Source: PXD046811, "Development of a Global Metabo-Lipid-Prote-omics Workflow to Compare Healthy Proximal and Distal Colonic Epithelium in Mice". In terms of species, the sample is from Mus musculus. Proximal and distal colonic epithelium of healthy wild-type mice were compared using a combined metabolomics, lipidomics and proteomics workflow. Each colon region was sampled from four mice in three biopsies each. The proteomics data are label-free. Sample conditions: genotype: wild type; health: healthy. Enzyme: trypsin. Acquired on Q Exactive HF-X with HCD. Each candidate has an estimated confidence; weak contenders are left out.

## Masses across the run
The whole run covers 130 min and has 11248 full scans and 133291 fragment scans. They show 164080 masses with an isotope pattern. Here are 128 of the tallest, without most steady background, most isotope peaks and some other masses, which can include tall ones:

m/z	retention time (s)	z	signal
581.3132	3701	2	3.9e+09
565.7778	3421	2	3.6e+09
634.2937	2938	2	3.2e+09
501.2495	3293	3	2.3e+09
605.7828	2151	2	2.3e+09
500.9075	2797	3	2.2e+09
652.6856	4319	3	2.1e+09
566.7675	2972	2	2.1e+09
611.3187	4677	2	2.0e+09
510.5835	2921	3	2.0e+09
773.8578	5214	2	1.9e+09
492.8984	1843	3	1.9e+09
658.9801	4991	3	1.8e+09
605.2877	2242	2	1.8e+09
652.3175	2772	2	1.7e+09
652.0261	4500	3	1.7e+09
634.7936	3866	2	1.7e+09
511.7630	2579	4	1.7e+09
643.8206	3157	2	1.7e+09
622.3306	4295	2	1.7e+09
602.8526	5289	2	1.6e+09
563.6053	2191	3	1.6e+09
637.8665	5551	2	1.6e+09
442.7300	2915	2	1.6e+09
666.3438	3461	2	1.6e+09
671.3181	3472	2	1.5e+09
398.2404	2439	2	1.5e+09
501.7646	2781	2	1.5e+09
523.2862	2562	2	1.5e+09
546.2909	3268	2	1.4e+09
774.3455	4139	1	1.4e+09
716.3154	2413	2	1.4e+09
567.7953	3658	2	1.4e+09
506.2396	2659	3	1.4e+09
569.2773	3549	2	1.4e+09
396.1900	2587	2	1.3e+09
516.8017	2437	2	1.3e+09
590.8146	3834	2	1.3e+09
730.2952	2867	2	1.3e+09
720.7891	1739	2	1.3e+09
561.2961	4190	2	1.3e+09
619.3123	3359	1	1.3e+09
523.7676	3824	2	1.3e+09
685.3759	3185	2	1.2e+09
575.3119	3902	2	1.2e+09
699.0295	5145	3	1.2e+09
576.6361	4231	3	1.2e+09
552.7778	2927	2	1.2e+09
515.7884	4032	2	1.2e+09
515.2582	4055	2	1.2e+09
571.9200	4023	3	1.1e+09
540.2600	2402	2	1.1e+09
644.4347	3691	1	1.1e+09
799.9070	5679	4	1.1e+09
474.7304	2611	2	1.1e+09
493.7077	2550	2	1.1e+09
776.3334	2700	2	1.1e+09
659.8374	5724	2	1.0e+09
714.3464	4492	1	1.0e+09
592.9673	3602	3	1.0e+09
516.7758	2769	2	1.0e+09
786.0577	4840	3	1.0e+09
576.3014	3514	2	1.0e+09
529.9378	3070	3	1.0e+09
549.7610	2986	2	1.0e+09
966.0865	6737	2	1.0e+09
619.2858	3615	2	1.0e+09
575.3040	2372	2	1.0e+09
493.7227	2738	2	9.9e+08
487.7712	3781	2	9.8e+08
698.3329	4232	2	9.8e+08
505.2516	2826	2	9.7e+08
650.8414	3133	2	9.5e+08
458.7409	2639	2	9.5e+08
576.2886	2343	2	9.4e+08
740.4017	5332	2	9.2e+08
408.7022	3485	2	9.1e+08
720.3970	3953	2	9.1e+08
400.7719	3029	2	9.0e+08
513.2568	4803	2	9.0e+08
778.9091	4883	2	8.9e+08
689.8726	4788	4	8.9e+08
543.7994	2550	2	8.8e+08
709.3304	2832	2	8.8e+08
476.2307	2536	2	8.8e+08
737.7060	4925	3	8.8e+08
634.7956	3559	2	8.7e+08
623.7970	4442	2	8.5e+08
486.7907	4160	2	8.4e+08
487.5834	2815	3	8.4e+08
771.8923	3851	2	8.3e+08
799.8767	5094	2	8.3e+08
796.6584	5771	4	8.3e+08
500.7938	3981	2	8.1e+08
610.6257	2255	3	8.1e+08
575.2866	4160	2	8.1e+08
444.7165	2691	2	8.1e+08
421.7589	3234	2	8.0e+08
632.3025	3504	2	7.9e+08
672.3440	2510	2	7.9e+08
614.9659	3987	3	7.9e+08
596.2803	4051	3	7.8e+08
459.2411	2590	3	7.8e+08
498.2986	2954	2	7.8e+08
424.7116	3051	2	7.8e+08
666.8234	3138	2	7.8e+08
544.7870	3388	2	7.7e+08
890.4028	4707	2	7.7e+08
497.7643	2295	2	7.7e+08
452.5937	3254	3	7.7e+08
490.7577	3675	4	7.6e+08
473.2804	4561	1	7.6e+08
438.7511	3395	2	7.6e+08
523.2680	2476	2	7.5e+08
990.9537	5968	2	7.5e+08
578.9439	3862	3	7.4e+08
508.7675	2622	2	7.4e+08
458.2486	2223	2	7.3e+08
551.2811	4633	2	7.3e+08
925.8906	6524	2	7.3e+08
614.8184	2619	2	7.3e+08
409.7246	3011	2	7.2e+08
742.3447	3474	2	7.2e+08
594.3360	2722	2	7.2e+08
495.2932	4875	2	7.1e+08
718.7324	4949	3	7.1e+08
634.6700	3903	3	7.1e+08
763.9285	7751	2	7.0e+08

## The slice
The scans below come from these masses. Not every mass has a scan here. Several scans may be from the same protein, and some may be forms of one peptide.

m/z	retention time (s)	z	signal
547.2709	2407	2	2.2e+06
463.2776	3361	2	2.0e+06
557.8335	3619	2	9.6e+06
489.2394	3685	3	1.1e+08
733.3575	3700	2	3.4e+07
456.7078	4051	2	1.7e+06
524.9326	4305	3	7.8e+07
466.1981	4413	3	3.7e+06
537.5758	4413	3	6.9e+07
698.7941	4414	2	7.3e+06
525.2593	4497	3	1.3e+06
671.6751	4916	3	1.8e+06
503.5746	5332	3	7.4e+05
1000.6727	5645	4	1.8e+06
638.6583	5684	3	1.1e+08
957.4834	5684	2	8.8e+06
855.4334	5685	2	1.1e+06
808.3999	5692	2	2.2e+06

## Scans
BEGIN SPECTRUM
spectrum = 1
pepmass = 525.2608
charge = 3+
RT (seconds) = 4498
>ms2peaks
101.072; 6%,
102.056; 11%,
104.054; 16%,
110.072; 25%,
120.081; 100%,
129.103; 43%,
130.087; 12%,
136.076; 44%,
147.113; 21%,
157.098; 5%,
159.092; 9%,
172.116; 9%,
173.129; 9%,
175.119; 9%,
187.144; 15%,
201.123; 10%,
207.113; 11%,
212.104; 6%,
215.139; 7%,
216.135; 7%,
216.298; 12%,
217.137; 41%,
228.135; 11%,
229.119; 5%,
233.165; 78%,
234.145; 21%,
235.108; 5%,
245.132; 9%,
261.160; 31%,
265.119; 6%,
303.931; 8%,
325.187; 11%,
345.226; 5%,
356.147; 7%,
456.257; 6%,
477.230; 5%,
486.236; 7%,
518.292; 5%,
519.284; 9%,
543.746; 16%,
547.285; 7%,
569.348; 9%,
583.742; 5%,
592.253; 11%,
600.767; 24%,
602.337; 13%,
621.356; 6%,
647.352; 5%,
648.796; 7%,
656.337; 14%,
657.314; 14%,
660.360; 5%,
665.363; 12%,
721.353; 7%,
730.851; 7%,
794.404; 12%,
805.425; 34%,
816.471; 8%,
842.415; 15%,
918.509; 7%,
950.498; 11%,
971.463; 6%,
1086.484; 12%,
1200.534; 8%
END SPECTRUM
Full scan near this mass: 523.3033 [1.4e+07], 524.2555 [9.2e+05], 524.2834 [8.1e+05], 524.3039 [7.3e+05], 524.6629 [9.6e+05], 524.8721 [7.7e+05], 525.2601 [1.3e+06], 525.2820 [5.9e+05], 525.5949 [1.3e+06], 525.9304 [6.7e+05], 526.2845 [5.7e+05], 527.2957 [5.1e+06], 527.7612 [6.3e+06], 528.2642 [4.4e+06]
Shortlist:
#1 LFINN[+0.9840]EWHDAVSK: 98%
Source protein: Aldehyde dehydrogenase X, mitochondrial (Aldh1b1, Q9CZS1)
What each peak is: [(102.056, "E immonium"), (110.072, "H immonium"), (120.081, "F immonium"), (129.103, "y1-H2O"), (130.087, "y1-NH3"), (147.113, "y1"), (159.092, "W immonium"), (216.135, "y2-H2O"), (228.135, "internal-IN"), (233.165, "a2"), (234.145, "y2"), (261.160, "b2"), (477.230, "y8-H2O++"), (486.236, "y8++"), (519.284, "y5"), (543.746, "y9++"), (592.253, "y10-NH3++"), (600.767, "y10++"), (648.796, "y11-NH3++"), (656.337, "y6"), (657.314, "y11++"), (730.851, "y12++"), (842.415, "y7"), (971.463, "y8"), (1086.484, "y9"), (1200.534, "y10")]

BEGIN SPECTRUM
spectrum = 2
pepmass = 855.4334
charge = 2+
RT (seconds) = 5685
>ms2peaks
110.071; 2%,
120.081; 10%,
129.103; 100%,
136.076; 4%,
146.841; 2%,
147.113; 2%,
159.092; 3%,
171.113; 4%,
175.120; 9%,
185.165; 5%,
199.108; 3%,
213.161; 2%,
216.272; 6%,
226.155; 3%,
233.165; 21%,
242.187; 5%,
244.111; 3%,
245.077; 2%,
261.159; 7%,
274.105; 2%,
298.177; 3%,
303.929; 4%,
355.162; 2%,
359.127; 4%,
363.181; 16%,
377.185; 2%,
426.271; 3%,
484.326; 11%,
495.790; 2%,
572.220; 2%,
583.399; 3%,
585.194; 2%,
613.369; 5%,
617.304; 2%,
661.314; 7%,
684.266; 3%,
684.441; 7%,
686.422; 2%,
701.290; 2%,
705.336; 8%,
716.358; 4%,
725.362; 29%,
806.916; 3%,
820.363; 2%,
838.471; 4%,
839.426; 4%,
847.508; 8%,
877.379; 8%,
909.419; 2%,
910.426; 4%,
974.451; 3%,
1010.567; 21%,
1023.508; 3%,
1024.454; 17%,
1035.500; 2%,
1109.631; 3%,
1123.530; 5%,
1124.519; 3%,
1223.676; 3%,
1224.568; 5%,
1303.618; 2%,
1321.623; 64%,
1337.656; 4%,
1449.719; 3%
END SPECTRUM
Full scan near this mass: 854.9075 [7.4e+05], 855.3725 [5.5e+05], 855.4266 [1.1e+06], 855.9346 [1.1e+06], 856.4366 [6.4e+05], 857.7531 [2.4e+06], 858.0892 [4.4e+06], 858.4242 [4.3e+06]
Shortlist:
#1 FIKPTVFGDVQDGMR: 99%
Source protein: Aldehyde dehydrogenase X, mitochondrial (Aldh1b1, Q9CZS1)
What each peak is: [(120.081, "F immonium"), (171.113, "internal-PT-CO"), (175.120, "y1"), (199.108, "internal-PT"), (226.155, "internal-KP"), (233.165, "a2"), (242.187, "internal-IK"), (261.159, "b2"), (298.177, "internal-PTV"), (363.181, "y3"), (426.271, "internal-KPTV"), (661.314, "y12++"), (686.422, "b6"), (705.336, "y6"), (716.358, "y13-H2O++"), (725.362, "y13++"), (820.363, "y7"), (877.379, "y8"), (1024.454, "y9"), (1123.530, "y10"), (1224.568, "y11"), (1303.618, "y12-H2O"), (1321.623, "y12"), (1449.719, "y13")]

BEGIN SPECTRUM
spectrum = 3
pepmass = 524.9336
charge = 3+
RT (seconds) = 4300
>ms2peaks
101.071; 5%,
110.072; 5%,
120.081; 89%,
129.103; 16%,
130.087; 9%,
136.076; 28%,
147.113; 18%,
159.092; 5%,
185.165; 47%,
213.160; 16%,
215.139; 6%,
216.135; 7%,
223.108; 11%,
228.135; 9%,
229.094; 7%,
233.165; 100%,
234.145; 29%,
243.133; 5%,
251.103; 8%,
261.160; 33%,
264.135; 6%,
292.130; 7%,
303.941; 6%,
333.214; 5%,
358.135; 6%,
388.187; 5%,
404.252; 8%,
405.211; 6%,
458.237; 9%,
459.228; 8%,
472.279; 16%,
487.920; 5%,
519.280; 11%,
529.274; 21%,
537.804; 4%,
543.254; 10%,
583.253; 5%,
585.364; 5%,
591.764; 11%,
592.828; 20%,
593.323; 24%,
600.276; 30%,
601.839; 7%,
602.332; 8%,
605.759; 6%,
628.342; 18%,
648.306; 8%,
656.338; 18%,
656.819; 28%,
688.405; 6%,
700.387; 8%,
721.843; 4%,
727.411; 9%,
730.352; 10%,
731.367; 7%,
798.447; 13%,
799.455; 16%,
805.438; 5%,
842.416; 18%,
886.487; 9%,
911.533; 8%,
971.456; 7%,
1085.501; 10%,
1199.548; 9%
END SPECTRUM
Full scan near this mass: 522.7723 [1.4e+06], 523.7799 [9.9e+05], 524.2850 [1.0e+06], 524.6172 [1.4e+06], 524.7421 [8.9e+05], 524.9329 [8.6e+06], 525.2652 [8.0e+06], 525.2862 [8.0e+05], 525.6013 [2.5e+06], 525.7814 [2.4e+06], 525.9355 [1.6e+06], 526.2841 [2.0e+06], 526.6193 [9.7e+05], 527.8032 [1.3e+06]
Relative to scan 1, this peptide measures about 0.98 Da lighter. Shared peaks include scan 1's b2, y1, y2, y5, y6, y7 and y8. Shifted by that mass, divided by the ion's charge: that scan's y9 to 1085.501, y9++ to 543.254, y10 to 1199.548, y10++ to 600.276, y11++ to 656.819.
Shortlist:
#1 LFINNEWHDAVSK: 99%
Source protein: Aldehyde dehydrogenase X, mitochondrial (Aldh1b1, Q9CZS1)
What each peak is: [(110.072, "H immonium"), (120.081, "F immonium"), (129.103, "y1-H2O"), (130.087, "y1-NH3"), (147.113, "y1"), (159.092, "W immonium"), (216.135, "y2-H2O"), (228.135, "internal-IN"), (229.094, "internal-NN"), (233.165, "a2"), (234.145, "y2"), (261.160, "b2"), (333.214, "y3"), (358.135, "internal-NNE"), (404.252, "y4"), (519.280, "y5"), (543.254, "y9++"), (591.764, "y10-NH3++"), (600.276, "y10++"), (602.332, "b5"), (648.306, "y11-NH3++"), (656.338, "y6"), (656.819, "y11++"), (721.843, "y12-NH3++"), (730.352, "y12++"), (731.367, "b6"), (842.416, "y7"), (971.456, "y8"), (1085.501, "y9"), (1199.548, "y10")]
Likely interfering peptide: YSVDIPLDK, charge 2, m/z 525.28; its peaks: b2 251.103, y4 472.279, y5 585.364, y6 700.387, y7 799.455, y8 886.487

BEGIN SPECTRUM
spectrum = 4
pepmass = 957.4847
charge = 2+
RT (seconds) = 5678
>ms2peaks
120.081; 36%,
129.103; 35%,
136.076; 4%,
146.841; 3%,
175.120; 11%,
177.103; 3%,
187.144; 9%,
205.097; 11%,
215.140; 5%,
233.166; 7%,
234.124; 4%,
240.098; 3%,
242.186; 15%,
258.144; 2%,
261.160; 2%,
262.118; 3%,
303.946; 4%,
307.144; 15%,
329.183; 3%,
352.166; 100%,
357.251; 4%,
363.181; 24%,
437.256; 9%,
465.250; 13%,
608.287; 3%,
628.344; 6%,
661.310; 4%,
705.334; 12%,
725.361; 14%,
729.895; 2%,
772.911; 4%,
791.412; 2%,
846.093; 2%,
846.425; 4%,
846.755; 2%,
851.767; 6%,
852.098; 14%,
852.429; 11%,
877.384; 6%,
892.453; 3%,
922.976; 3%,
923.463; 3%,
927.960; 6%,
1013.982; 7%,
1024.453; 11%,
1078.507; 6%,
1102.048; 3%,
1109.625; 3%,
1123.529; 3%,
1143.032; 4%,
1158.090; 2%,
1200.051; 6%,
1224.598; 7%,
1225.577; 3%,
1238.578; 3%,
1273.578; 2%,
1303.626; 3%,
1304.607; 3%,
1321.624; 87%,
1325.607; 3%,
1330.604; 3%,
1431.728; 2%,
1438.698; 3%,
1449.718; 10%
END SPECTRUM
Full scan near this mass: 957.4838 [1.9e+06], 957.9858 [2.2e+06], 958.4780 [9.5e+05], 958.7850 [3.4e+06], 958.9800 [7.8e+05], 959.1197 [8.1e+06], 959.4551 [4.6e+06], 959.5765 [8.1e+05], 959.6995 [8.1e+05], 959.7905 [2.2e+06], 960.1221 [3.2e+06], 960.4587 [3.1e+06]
Compared with scan 2, the neutral mass is about 204.10 Da heavier. Shared peaks include that scan's y6, y8, y9, y10, y12, y12++, y13 and y13++. Moved by the same mass: scan 2's b2 to 465.250 (b4 here).
Shortlist:
#1 GFFIKPTVFGDVQDGMR: 99%
Source protein: Aldehyde dehydrogenase X, mitochondrial (Aldh1b1, Q9CZS1)
What each peak is: [(120.081, "F immonium"), (175.120, "y1"), (177.103, "a2"), (205.097, "b2"), (233.166, "internal-FI-CO"), (242.186, "internal-IK"), (261.160, "internal-FI"), (352.166, "b3"), (363.181, "y3"), (437.256, "a4"), (465.250, "b4"), (661.310, "y12++"), (705.334, "y6"), (725.361, "y13++"), (846.425, "y15-H2O++"), (877.384, "y8"), (1024.453, "y9"), (1123.529, "y10"), (1304.607, "y12-NH3"), (1321.624, "y12"), (1449.718, "y13")]

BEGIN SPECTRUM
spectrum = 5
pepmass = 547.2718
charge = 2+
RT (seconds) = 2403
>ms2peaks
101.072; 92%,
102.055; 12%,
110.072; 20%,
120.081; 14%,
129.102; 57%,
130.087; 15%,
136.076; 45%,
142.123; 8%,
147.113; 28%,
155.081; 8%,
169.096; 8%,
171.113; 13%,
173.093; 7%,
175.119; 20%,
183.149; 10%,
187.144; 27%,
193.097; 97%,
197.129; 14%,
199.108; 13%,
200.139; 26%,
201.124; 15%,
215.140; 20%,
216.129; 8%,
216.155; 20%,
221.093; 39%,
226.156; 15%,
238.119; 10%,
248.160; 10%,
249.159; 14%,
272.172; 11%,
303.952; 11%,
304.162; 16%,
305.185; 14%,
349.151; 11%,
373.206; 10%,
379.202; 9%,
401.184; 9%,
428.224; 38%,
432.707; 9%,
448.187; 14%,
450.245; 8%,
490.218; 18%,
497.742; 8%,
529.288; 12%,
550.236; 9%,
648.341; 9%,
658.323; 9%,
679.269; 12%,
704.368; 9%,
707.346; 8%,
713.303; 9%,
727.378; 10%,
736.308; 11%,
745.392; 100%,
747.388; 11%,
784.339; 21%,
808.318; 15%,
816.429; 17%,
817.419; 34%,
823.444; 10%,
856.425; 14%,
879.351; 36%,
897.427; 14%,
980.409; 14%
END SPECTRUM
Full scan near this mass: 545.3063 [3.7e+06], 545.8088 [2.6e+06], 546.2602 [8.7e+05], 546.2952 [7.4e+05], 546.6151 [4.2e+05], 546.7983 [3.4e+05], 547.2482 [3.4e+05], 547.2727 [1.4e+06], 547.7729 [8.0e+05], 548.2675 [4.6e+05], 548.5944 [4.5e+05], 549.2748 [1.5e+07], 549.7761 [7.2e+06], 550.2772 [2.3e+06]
Shortlist:
#1 GYQPTPAMTK: 99%
Source protein: Epidermal growth factor receptor kinase substrate 8-like protein 2 (Eps8l2, Q99K30)
What each peak is: [(101.072, "Q immonium"), (129.102, "y1-H2O"), (130.087, "y1-NH3"), (136.076, "Y immonium"), (147.113, "y1"), (193.097, "a2"), (221.093, "b2"), (248.160, "y2"), (349.151, "b3"), (373.206, "y7++"), (379.202, "y3"), (401.184, "internal-TPAM"), (428.224, "y8-H2O++"), (450.245, "y4"), (529.288, "y5-H2O"), (648.341, "y6"), (727.378, "y7-H2O"), (745.392, "y7"), (856.425, "y8-NH3")]

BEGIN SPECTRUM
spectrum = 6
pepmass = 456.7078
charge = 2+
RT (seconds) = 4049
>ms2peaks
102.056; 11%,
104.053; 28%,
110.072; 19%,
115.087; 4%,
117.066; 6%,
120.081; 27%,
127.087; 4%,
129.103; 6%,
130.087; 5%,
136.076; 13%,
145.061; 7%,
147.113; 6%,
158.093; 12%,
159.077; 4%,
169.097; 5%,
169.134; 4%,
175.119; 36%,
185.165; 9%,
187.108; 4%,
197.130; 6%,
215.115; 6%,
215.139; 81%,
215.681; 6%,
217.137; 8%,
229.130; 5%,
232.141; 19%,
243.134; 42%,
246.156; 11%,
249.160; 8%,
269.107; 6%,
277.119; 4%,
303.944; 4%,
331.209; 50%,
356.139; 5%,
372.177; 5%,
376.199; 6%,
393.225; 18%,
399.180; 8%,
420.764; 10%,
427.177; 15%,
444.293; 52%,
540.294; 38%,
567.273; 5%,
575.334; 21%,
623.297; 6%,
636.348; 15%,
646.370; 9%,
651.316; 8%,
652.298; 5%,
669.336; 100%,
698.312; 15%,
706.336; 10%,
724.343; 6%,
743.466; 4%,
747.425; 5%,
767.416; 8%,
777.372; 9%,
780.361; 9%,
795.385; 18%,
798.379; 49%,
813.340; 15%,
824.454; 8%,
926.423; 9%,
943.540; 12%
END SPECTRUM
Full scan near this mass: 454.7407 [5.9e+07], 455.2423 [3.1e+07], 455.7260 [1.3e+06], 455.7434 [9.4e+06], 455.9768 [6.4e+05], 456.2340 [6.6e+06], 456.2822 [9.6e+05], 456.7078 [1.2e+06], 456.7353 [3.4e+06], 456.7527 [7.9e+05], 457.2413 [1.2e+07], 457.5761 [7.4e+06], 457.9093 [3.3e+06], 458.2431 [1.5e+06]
Shortlist:
#1 VDMNFMR: 90%
Source protein: Sodium bicarbonate cotransporter 3 (Slc4a7, Q8BTY2)
What each peak is: [(104.053, "M immonium"), (120.081, "F immonium"), (158.093, "y1-NH3"), (175.119, "y1"), (187.108, "a2"), (567.273, "y4"), (698.312, "y5"), (813.340, "y6")]
Likely interfering peptide: ASMHPVTAMLVGR, charge 3, m/z 457.24; its peaks: b2 159.077, y2 232.141, y3 331.209, b4 427.177, y4 444.293, y5 575.334, b6 623.297, y6 646.370, b7 724.343, b8 795.385, b9 926.423, y9 943.540

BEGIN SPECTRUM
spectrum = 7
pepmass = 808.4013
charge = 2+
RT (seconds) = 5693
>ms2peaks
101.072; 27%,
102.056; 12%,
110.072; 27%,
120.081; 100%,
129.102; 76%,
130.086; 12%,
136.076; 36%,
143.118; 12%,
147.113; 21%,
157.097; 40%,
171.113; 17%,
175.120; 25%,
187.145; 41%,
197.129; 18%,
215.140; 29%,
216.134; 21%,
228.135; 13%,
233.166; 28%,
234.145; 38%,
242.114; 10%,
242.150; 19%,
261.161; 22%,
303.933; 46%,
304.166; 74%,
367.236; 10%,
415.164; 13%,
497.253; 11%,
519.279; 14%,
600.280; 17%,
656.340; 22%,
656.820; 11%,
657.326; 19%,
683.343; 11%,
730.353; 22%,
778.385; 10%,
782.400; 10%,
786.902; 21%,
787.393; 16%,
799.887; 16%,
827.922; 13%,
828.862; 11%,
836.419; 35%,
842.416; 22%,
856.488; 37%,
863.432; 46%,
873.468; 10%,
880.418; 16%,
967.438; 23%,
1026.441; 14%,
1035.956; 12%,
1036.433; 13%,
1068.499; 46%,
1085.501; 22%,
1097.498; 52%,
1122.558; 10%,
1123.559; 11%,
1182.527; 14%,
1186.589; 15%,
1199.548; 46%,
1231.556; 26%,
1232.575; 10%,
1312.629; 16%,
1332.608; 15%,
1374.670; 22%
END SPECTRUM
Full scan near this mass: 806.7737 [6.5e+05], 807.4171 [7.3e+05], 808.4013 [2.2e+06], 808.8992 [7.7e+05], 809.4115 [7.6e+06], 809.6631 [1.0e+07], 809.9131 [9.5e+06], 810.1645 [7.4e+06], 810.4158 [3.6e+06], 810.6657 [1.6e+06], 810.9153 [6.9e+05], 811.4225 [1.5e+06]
Relative to scan 3, this peptide measures about 43.01 Da heavier. Recurring here: that scan's y5, y6, y7, y9, y10, y10++, y11++ and y12++. Moved by the same mass: that scan's b2 to 304.166.
Shortlist:
#1 [+43.0058]-LFINNEWHDAVSK: 85%
#2 something else: 15%
Source protein: Aldehyde dehydrogenase X, mitochondrial (Aldh1b1, Q9CZS1)
What each peak is: [(102.056, "E immonium"), (110.072, "H immonium"), (120.081, "F immonium"), (129.102, "a1"), (130.086, "y1-NH3"), (143.118, "internal-AV-CO"), (147.113, "y1"), (157.097, "b1"), (171.113, "internal-AV"), (216.134, "y2-H2O"), (228.135, "internal-IN"), (233.166, "internal-FI-CO"), (234.145, "y2"), (261.161, "internal-FI"), (304.166, "b2"), (519.279, "y5"), (600.280, "y10++"), (656.340, "y6"), (656.820, "y11++"), (730.353, "y12++"), (799.887, "precursor-NH3++"), (842.416, "y7"), (1085.501, "y9"), (1182.527, "y10-NH3"), (1199.548, "y10"), (1312.629, "y11")]

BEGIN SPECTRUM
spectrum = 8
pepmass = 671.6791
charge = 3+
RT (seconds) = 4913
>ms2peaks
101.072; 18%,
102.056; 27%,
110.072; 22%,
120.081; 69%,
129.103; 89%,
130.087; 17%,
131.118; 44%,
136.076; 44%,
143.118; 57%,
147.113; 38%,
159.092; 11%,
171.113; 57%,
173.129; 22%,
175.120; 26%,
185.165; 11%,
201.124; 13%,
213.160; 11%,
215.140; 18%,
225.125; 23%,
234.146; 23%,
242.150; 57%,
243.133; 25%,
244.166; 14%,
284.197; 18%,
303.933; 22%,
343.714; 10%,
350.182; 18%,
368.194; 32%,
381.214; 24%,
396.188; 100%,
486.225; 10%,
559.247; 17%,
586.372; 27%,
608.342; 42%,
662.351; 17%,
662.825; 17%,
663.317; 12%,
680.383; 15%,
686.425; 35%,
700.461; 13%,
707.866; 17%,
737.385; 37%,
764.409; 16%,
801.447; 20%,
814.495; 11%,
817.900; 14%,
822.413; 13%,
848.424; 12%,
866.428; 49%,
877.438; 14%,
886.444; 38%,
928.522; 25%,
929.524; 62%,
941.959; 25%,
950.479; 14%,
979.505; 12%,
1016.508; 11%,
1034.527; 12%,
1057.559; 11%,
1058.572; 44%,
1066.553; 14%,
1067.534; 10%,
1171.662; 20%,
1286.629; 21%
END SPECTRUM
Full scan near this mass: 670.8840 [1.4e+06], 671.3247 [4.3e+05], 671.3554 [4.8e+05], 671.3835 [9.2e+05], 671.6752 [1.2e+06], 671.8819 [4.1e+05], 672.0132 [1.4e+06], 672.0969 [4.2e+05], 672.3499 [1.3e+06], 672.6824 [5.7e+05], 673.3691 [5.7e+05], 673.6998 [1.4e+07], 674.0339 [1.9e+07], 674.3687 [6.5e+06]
Shortlist:
#1 LQEDLKGYSIEEGGLFSK: 99%
Source protein: AFG1-like ATPase (Afg1l, Q3V384)
What each peak is: [(101.072, "Q immonium"), (102.056, "E immonium"), (120.081, "F immonium"), (129.103, "y1-H2O"), (130.087, "y1-NH3"), (136.076, "Y immonium"), (147.113, "y1"), (225.125, "b2-NH3"), (234.146, "y2"), (242.150, "b2"), (381.214, "y3"), (486.225, "b4"), (608.342, "y6"), (707.866, "y13++"), (737.385, "y7"), (764.409, "y14++"), (848.424, "y8-H2O"), (866.428, "y8"), (877.438, "y16-H2O++"), (886.444, "y16++"), (941.959, "y17-NH3++"), (950.479, "y17++"), (979.505, "y9"), (1016.508, "b9-H2O"), (1034.527, "b9"), (1066.553, "y10"), (1286.629, "y12")]

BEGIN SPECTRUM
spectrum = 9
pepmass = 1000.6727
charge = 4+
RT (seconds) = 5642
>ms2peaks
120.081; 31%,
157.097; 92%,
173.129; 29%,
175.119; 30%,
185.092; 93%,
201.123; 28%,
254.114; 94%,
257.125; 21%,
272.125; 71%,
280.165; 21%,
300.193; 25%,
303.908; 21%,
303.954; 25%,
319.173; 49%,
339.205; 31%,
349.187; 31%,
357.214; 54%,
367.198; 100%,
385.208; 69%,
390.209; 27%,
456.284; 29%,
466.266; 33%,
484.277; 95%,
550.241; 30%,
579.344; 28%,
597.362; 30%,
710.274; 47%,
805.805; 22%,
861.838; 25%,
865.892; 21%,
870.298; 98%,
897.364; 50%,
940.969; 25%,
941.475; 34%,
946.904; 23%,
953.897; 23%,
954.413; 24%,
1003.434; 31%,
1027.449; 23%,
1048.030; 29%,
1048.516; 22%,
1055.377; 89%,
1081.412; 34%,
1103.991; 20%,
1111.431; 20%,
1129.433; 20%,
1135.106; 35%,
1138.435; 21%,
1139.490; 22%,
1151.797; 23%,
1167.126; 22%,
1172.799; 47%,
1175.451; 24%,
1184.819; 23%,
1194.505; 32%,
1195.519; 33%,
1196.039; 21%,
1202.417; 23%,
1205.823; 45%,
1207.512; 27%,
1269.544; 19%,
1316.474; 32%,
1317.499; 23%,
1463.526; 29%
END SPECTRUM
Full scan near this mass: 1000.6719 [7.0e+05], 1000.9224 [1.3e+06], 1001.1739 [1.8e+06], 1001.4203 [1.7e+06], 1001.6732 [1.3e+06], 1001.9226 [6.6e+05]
Shortlist:
#1 SPSIVLADADMEHAVDQC[+57.0215]HEALFFNM[+15.9949]GQC[+57.0215]C[+57.0215]C[+57.0215]AGSR: 99%
Source protein: Aldehyde dehydrogenase X, mitochondrial (Aldh1b1, Q9CZS1)
What each peak is: [(120.081, "F immonium"), (157.097, "a2"), (173.129, "internal-SI-CO"), (175.119, "y1"), (185.092, "b2"), (201.123, "internal-SI"), (254.114, "b3-H2O"), (272.125, "b3"), (300.193, "internal-SIV"), (319.173, "y3"), (357.214, "a4"), (367.198, "b4-H2O"), (385.208, "b4"), (390.209, "y4"), (456.284, "a5"), (466.266, "b5-H2O"), (484.277, "b5"), (550.241, "y5"), (579.344, "b6-H2O"), (597.362, "b6"), (710.274, "y6"), (805.805, "y13++"), (870.298, "y7"), (1055.377, "y9"), (1111.431, "y28+++"), (1135.106, "y29+++"), (1172.799, "y30+++"), (1202.417, "y10"), (1205.823, "y31+++"), (1316.474, "y11"), (1463.526, "y12")]

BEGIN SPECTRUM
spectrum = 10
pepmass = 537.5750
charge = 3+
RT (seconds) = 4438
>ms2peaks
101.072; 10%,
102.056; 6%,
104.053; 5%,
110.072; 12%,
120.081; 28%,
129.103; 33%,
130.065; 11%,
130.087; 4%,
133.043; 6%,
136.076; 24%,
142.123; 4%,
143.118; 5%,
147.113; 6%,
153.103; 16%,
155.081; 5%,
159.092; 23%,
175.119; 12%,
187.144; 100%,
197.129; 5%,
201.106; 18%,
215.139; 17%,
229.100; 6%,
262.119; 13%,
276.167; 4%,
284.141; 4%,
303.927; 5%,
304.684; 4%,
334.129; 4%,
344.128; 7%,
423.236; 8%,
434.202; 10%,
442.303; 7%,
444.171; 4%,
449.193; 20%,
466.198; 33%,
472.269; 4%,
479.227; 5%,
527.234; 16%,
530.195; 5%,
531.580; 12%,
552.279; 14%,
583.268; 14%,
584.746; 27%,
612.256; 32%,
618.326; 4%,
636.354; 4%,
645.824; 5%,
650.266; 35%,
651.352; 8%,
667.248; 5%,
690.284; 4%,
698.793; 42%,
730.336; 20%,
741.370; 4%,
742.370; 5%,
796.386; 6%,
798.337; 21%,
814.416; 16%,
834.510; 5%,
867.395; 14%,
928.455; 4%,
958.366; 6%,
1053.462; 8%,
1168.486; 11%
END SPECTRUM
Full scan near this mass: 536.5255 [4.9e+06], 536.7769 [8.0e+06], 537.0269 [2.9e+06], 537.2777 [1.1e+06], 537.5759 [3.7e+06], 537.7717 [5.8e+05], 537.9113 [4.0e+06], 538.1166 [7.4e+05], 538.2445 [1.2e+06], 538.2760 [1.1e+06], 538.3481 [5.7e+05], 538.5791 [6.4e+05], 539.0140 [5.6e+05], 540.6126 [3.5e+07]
Shortlist:
#1 TIPMDGEHFC[+57.0215]FTR: 99%
Source protein: Aldehyde dehydrogenase X, mitochondrial (Aldh1b1, Q9CZS1)
What each peak is: [(102.056, "E immonium"), (104.053, "M immonium"), (110.072, "H immonium"), (120.081, "F immonium"), (133.043, "C(cam) immonium"), (175.119, "y1"), (187.144, "a2"), (197.129, "b2-H2O"), (201.106, "internal-PM-CO"), (215.139, "b2"), (229.100, "internal-PM"), (276.167, "y2"), (344.128, "internal-PMD"), (423.236, "y3"), (434.202, "y6++"), (466.198, "y11+++"), (527.234, "y8++"), (530.195, "internal-PMDGE"), (583.268, "y4"), (584.746, "y9++"), (650.266, "y10++"), (667.248, "internal-PMDGEH"), (690.284, "y11-NH3++"), (698.793, "y11++"), (730.336, "y5"), (867.395, "y6"), (1053.462, "y8"), (1168.486, "y9")]
Likely interfering peptide: QLKPWC[+57.0215]WYC[+57.0215]NR, charge 3, m/z 537.58; its peaks: y3 449.193, y4 612.256, y5 798.337, y6 958.366

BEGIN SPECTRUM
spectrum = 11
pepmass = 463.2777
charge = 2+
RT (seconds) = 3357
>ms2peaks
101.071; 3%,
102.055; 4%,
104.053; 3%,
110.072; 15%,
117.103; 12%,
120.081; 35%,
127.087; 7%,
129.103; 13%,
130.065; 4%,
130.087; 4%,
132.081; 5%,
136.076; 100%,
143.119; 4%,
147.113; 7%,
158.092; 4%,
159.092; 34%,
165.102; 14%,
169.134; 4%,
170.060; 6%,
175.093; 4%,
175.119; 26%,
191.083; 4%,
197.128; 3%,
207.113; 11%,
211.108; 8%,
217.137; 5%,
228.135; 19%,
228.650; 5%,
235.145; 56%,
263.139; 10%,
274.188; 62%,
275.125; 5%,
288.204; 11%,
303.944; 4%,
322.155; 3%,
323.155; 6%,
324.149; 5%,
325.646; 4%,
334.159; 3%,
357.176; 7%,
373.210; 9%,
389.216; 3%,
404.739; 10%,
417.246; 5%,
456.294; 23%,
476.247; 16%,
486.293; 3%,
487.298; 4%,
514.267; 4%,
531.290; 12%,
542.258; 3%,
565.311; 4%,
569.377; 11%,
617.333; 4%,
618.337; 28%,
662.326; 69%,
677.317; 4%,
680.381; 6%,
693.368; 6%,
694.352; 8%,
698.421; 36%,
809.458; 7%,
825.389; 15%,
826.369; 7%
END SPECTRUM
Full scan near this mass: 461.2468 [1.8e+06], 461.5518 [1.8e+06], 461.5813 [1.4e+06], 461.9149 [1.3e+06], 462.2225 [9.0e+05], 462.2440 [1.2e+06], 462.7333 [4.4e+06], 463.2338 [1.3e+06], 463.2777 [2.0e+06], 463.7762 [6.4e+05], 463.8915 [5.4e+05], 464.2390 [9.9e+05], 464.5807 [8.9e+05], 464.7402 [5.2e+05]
Shortlist:
#1 VQELPLAR: 98%
Source protein: Nuclear transcription factor Y subunit gamma (Nfyc, P70353)
What each peak is: [(101.071, "Q immonium"), (102.055, "E immonium"), (158.092, "y1-NH3"), (175.119, "y1"), (211.108, "b2-NH3"), (228.135, "b2"), (228.650, "y4++"), (357.176, "b3"), (404.739, "y7-H2O++"), (456.294, "y4"), (569.377, "y5"), (698.421, "y6"), (809.458, "y7-NH3")]

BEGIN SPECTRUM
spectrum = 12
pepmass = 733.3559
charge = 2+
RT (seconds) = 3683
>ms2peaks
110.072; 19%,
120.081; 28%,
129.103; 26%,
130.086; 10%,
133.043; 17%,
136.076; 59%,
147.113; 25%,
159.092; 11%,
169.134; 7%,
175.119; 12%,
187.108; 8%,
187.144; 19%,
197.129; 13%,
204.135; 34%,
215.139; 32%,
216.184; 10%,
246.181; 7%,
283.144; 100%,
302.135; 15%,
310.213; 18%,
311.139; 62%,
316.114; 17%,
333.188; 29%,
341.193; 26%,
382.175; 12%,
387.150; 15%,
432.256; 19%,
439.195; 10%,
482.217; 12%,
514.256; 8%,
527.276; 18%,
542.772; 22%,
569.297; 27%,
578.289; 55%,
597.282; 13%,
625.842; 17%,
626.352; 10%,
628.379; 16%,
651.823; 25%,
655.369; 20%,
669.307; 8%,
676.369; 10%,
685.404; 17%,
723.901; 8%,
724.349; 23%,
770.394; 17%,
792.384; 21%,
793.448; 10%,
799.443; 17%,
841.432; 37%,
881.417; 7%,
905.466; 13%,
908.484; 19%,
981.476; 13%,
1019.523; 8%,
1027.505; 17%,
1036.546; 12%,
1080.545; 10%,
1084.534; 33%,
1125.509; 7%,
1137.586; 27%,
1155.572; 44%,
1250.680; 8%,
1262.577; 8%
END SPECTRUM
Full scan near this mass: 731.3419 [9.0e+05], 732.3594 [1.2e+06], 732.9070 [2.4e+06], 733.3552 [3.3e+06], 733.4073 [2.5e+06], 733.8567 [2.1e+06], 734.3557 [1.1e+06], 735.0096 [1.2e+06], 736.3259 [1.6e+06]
Shortlist:
#1 YFAGWADKWHGK: 99%
Source protein: Aldehyde dehydrogenase X, mitochondrial (Aldh1b1, Q9CZS1)
What each peak is: [(110.072, "H immonium"), (120.081, "F immonium"), (129.103, "y1-H2O"), (130.086, "y1-NH3"), (136.076, "Y immonium"), (147.113, "y1"), (159.092, "W immonium"), (187.108, "y2-NH3"), (204.135, "y2"), (283.144, "a2"), (311.139, "b2"), (341.193, "y3"), (382.175, "b3"), (439.195, "b4"), (514.256, "y8++"), (527.276, "y4"), (542.772, "y9++"), (578.289, "y10++"), (651.823, "y11++"), (655.369, "y5"), (724.349, "precursor-H2O++"), (770.394, "y6"), (841.432, "y7"), (1027.505, "y8"), (1084.534, "y9"), (1125.509, "b9"), (1155.572, "y10"), (1262.577, "b10")]
Likely interfering peptide: LTITQDGNKFTVK, charge 2, m/z 732.91; its peaks: b2 215.139, y2 246.181, y8 908.484, y9 1036.546, y10 1137.586, y11 1250.680

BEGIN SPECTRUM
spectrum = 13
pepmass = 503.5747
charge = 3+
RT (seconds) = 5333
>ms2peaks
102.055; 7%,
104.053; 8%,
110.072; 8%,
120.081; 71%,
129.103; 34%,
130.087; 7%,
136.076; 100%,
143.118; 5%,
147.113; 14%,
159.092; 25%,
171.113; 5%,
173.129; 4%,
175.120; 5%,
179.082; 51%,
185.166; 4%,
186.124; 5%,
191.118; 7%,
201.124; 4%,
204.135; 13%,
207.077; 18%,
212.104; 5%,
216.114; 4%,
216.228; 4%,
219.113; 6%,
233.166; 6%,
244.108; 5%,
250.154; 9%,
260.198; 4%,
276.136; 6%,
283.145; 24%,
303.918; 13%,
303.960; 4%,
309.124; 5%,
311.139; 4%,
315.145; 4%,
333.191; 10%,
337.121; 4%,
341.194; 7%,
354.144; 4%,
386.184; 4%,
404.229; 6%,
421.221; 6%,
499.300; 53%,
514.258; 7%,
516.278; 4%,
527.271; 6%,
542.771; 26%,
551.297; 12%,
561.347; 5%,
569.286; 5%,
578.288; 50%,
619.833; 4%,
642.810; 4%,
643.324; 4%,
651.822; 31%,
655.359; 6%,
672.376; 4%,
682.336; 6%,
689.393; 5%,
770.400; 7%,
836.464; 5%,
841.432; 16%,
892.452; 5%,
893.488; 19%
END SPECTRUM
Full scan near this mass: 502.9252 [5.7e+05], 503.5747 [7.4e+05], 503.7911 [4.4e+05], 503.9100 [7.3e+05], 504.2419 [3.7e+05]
Against scan 12, the neutral mass is about 43.01 Da heavier. The peaks in common include that scan's y4, y5, y6, y7, y8++, y9++, y10++ and y11++. Shifted by that mass: that scan's b2 to 354.144.
Shortlist:
#1 [+43.0058]-YFAGWADKWHGK: 85%
#2 something else: 15%
Source protein: Aldehyde dehydrogenase X, mitochondrial (Aldh1b1, Q9CZS1)
What each peak is: [(110.072, "H immonium"), (120.081, "F immonium"), (129.103, "y1-H2O"), (130.087, "y1-NH3"), (136.076, "Y immonium"), (147.113, "y1"), (159.092, "W immonium"), (179.082, "a1"), (186.124, "y2-H2O"), (191.118, "internal-FA-CO"), (204.135, "y2"), (207.077, "b1"), (216.114, "internal-GW-CO"), (219.113, "internal-FA"), (244.108, "internal-GW"), (276.136, "internal-FAG"), (315.145, "internal-AGW"), (341.194, "y3"), (354.144, "b2"), (386.184, "internal-AGWA"), (421.221, "y7++"), (514.258, "y8++"), (527.271, "y4"), (542.771, "y9++"), (569.286, "y10-H2O++"), (578.288, "y10++"), (642.810, "y11-H2O++"), (651.822, "y11++"), (655.359, "y5"), (770.400, "y6"), (841.432, "y7")]

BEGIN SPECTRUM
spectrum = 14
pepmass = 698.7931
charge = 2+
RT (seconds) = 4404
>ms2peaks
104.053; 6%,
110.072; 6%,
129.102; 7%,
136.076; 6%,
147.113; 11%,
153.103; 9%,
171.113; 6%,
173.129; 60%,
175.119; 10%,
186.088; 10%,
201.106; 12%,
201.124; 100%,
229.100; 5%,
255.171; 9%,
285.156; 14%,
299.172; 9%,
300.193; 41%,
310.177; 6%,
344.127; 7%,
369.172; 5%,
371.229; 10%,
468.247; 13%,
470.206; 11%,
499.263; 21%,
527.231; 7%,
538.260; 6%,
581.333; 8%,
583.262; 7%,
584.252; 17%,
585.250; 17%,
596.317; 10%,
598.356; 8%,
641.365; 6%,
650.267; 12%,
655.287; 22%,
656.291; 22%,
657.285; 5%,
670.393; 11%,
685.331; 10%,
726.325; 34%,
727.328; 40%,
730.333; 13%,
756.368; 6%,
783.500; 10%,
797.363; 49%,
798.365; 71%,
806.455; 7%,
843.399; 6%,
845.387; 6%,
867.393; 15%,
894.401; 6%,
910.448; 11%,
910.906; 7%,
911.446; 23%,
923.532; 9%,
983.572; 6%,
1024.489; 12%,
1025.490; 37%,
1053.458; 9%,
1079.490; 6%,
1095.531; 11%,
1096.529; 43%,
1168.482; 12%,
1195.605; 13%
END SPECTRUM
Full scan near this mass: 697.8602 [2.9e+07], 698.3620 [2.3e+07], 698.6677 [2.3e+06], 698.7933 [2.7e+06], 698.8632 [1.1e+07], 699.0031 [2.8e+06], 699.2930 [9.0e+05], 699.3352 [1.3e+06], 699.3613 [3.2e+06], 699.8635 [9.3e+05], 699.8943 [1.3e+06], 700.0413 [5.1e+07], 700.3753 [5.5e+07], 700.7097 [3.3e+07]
Relative to scan 10, the neutral mass is about 214.13 Da lighter. The two peak together, so the shorter may have broken off the longer in the ion source. Shared peaks include scan 10's y1, y4, y5, y6, y8, y8++, y9 and y10++.
Shortlist:
#1 PMDGEHFC[+57.0215]FTR: 90%
Source protein: Aldehyde dehydrogenase X, mitochondrial (Aldh1b1, Q9CZS1)
What each peak is: [(104.053, "M immonium"), (110.072, "H immonium"), (175.119, "y1"), (201.106, "a2"), (229.100, "b2"), (344.127, "b3"), (527.231, "y8++"), (583.262, "y4"), (650.267, "y10++"), (730.333, "y5"), (867.393, "y6"), (1053.458, "y8"), (1168.482, "y9")]

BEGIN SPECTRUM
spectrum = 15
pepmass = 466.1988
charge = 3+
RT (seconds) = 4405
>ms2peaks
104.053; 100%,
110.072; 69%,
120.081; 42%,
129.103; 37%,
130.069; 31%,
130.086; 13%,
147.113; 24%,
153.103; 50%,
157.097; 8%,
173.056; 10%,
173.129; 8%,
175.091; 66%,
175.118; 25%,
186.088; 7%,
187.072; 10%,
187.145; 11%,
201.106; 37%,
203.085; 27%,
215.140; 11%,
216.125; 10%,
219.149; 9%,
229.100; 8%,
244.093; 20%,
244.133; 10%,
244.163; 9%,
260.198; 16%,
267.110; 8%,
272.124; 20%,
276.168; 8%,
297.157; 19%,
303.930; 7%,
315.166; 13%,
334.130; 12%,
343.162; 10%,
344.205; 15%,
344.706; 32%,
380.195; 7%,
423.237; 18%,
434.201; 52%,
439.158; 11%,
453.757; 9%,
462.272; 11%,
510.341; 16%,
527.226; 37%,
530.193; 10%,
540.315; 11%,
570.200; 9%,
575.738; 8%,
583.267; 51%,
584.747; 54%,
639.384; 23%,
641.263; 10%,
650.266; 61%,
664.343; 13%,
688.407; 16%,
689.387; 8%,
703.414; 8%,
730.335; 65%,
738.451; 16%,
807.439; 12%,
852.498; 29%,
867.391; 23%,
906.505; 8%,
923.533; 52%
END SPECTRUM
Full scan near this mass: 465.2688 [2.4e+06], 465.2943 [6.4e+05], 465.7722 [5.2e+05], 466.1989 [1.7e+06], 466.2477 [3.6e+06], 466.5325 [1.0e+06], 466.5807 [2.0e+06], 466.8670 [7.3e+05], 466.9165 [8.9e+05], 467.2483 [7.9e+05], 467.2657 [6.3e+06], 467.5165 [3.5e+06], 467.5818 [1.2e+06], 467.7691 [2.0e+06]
Same neutral mass as scan 14, in a different charge state and at about the same time. Shared peaks include that scan's b2, y1, y4, y5, y6 and y10++.
Shortlist:
#1 PMDGEHFC[+57.0215]FTR: 99%
Source protein: Aldehyde dehydrogenase X, mitochondrial (Aldh1b1, Q9CZS1)
What each peak is: [(104.053, "M immonium"), (110.072, "H immonium"), (120.081, "F immonium"), (173.056, "internal-DG"), (175.118, "y1"), (187.072, "internal-GE"), (201.106, "a2"), (229.100, "b2"), (267.110, "internal-EH"), (276.168, "y2"), (334.130, "b6++"), (423.237, "y3"), (434.201, "y6++"), (439.158, "internal-DGEH"), (530.193, "b5"), (575.738, "y9-H2O++"), (583.267, "y4"), (584.747, "y9++"), (641.263, "y10-H2O++"), (650.266, "y10++"), (730.335, "y5"), (867.391, "y6")]

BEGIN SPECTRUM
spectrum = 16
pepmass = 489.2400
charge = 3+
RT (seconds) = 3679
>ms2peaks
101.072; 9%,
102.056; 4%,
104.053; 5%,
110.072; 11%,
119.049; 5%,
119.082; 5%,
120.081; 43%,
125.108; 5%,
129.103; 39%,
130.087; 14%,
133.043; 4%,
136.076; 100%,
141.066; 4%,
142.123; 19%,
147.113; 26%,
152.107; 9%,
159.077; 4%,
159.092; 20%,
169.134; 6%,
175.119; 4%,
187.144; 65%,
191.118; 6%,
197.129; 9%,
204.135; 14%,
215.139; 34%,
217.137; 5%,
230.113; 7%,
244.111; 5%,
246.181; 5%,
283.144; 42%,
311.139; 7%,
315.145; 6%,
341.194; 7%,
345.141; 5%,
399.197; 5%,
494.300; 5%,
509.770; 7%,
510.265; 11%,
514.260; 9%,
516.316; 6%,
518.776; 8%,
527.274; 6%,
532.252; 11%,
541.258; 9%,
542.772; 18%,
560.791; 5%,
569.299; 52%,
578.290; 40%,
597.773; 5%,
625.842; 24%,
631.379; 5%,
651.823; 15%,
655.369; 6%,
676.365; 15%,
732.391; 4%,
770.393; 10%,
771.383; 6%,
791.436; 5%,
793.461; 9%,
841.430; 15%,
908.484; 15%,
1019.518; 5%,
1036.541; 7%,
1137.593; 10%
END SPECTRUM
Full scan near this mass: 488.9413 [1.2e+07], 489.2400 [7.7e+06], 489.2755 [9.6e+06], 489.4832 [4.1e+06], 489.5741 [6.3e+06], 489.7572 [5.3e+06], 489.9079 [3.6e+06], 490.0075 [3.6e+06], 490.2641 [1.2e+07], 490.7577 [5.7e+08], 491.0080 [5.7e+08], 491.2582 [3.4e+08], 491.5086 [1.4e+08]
Same neutral mass as scan 12, in a different charge state and at about the same time. Shared peaks include scan 12's y4, y5, y6, y7, y8++, y9++, y10++ and y11++.
Shortlist:
#1 YFAGWADKWHGK: 99%
Source protein: Aldehyde dehydrogenase X, mitochondrial (Aldh1b1, Q9CZS1)
What each peak is: [(110.072, "H immonium"), (120.081, "F immonium"), (129.103, "y1-H2O"), (130.087, "y1-NH3"), (136.076, "Y immonium"), (147.113, "y1"), (159.092, "W immonium"), (204.135, "y2"), (244.111, "internal-GW"), (283.144, "a2"), (311.139, "b2"), (315.145, "internal-AGW"), (341.194, "y3"), (514.260, "y8++"), (527.274, "y4"), (542.772, "y9++"), (578.290, "y10++"), (651.823, "y11++"), (655.369, "y5"), (770.393, "y6"), (841.430, "y7")]
Likely interfering peptide: LTITQDGNKFTVK, charge 3, m/z 488.94; its peaks: b2 215.139, y2 246.181, y4 494.300, y7 793.461, y8 908.484, y9 1036.541, y10 1137.593

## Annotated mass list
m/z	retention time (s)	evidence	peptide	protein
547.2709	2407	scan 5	GYQPTPAMTK	Eps8l2
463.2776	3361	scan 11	VQELPLAR	Nfyc
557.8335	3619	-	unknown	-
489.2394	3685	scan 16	YFAGWADKWHGK	Aldh1b1
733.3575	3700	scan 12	YFAGWADKWHGK	Aldh1b1
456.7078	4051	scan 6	VDMNFMR	Slc4a7
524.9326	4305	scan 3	LFINNEWHDAVSK	Aldh1b1
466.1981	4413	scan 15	PMDGEHFC[+57.0215]FTR	Aldh1b1
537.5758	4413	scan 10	TIPMDGEHFC[+57.0215]FTR	Aldh1b1
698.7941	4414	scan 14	PMDGEHFC[+57.0215]FTR	Aldh1b1
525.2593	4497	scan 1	LFINN[+0.9840]EWHDAVSK	Aldh1b1
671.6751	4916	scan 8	LQEDLKGYSIEEGGLFSK	Afg1l
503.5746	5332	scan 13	[+43.0058]-YFAGWADKWHGK	Aldh1b1
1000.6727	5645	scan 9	SPSIVLADADMEHAVDQC[+57.0215]HEALFFNM[+15.9949]GQC[+57.0215]C[+57.0215]C[+57.0215]AGSR	Aldh1b1
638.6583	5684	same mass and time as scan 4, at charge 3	GFFIKPTVFGDVQDGMR	Aldh1b1
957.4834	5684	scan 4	GFFIKPTVFGDVQDGMR	Aldh1b1
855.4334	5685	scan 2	FIKPTVFGDVQDGMR	Aldh1b1
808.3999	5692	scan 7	[+43.0058]-LFINNEWHDAVSK	Aldh1b1

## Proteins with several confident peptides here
- Scans 1, 2, 3, 4, 7, 9, 10, 12, 13, 14, 15 and 16: 7 peptides of Aldehyde dehydrogenase X, mitochondrial (Aldh1b1, Q9CZS1). These scans cover residues 41-53, 150-174, 292-326 and 397-413 of its 519 residues.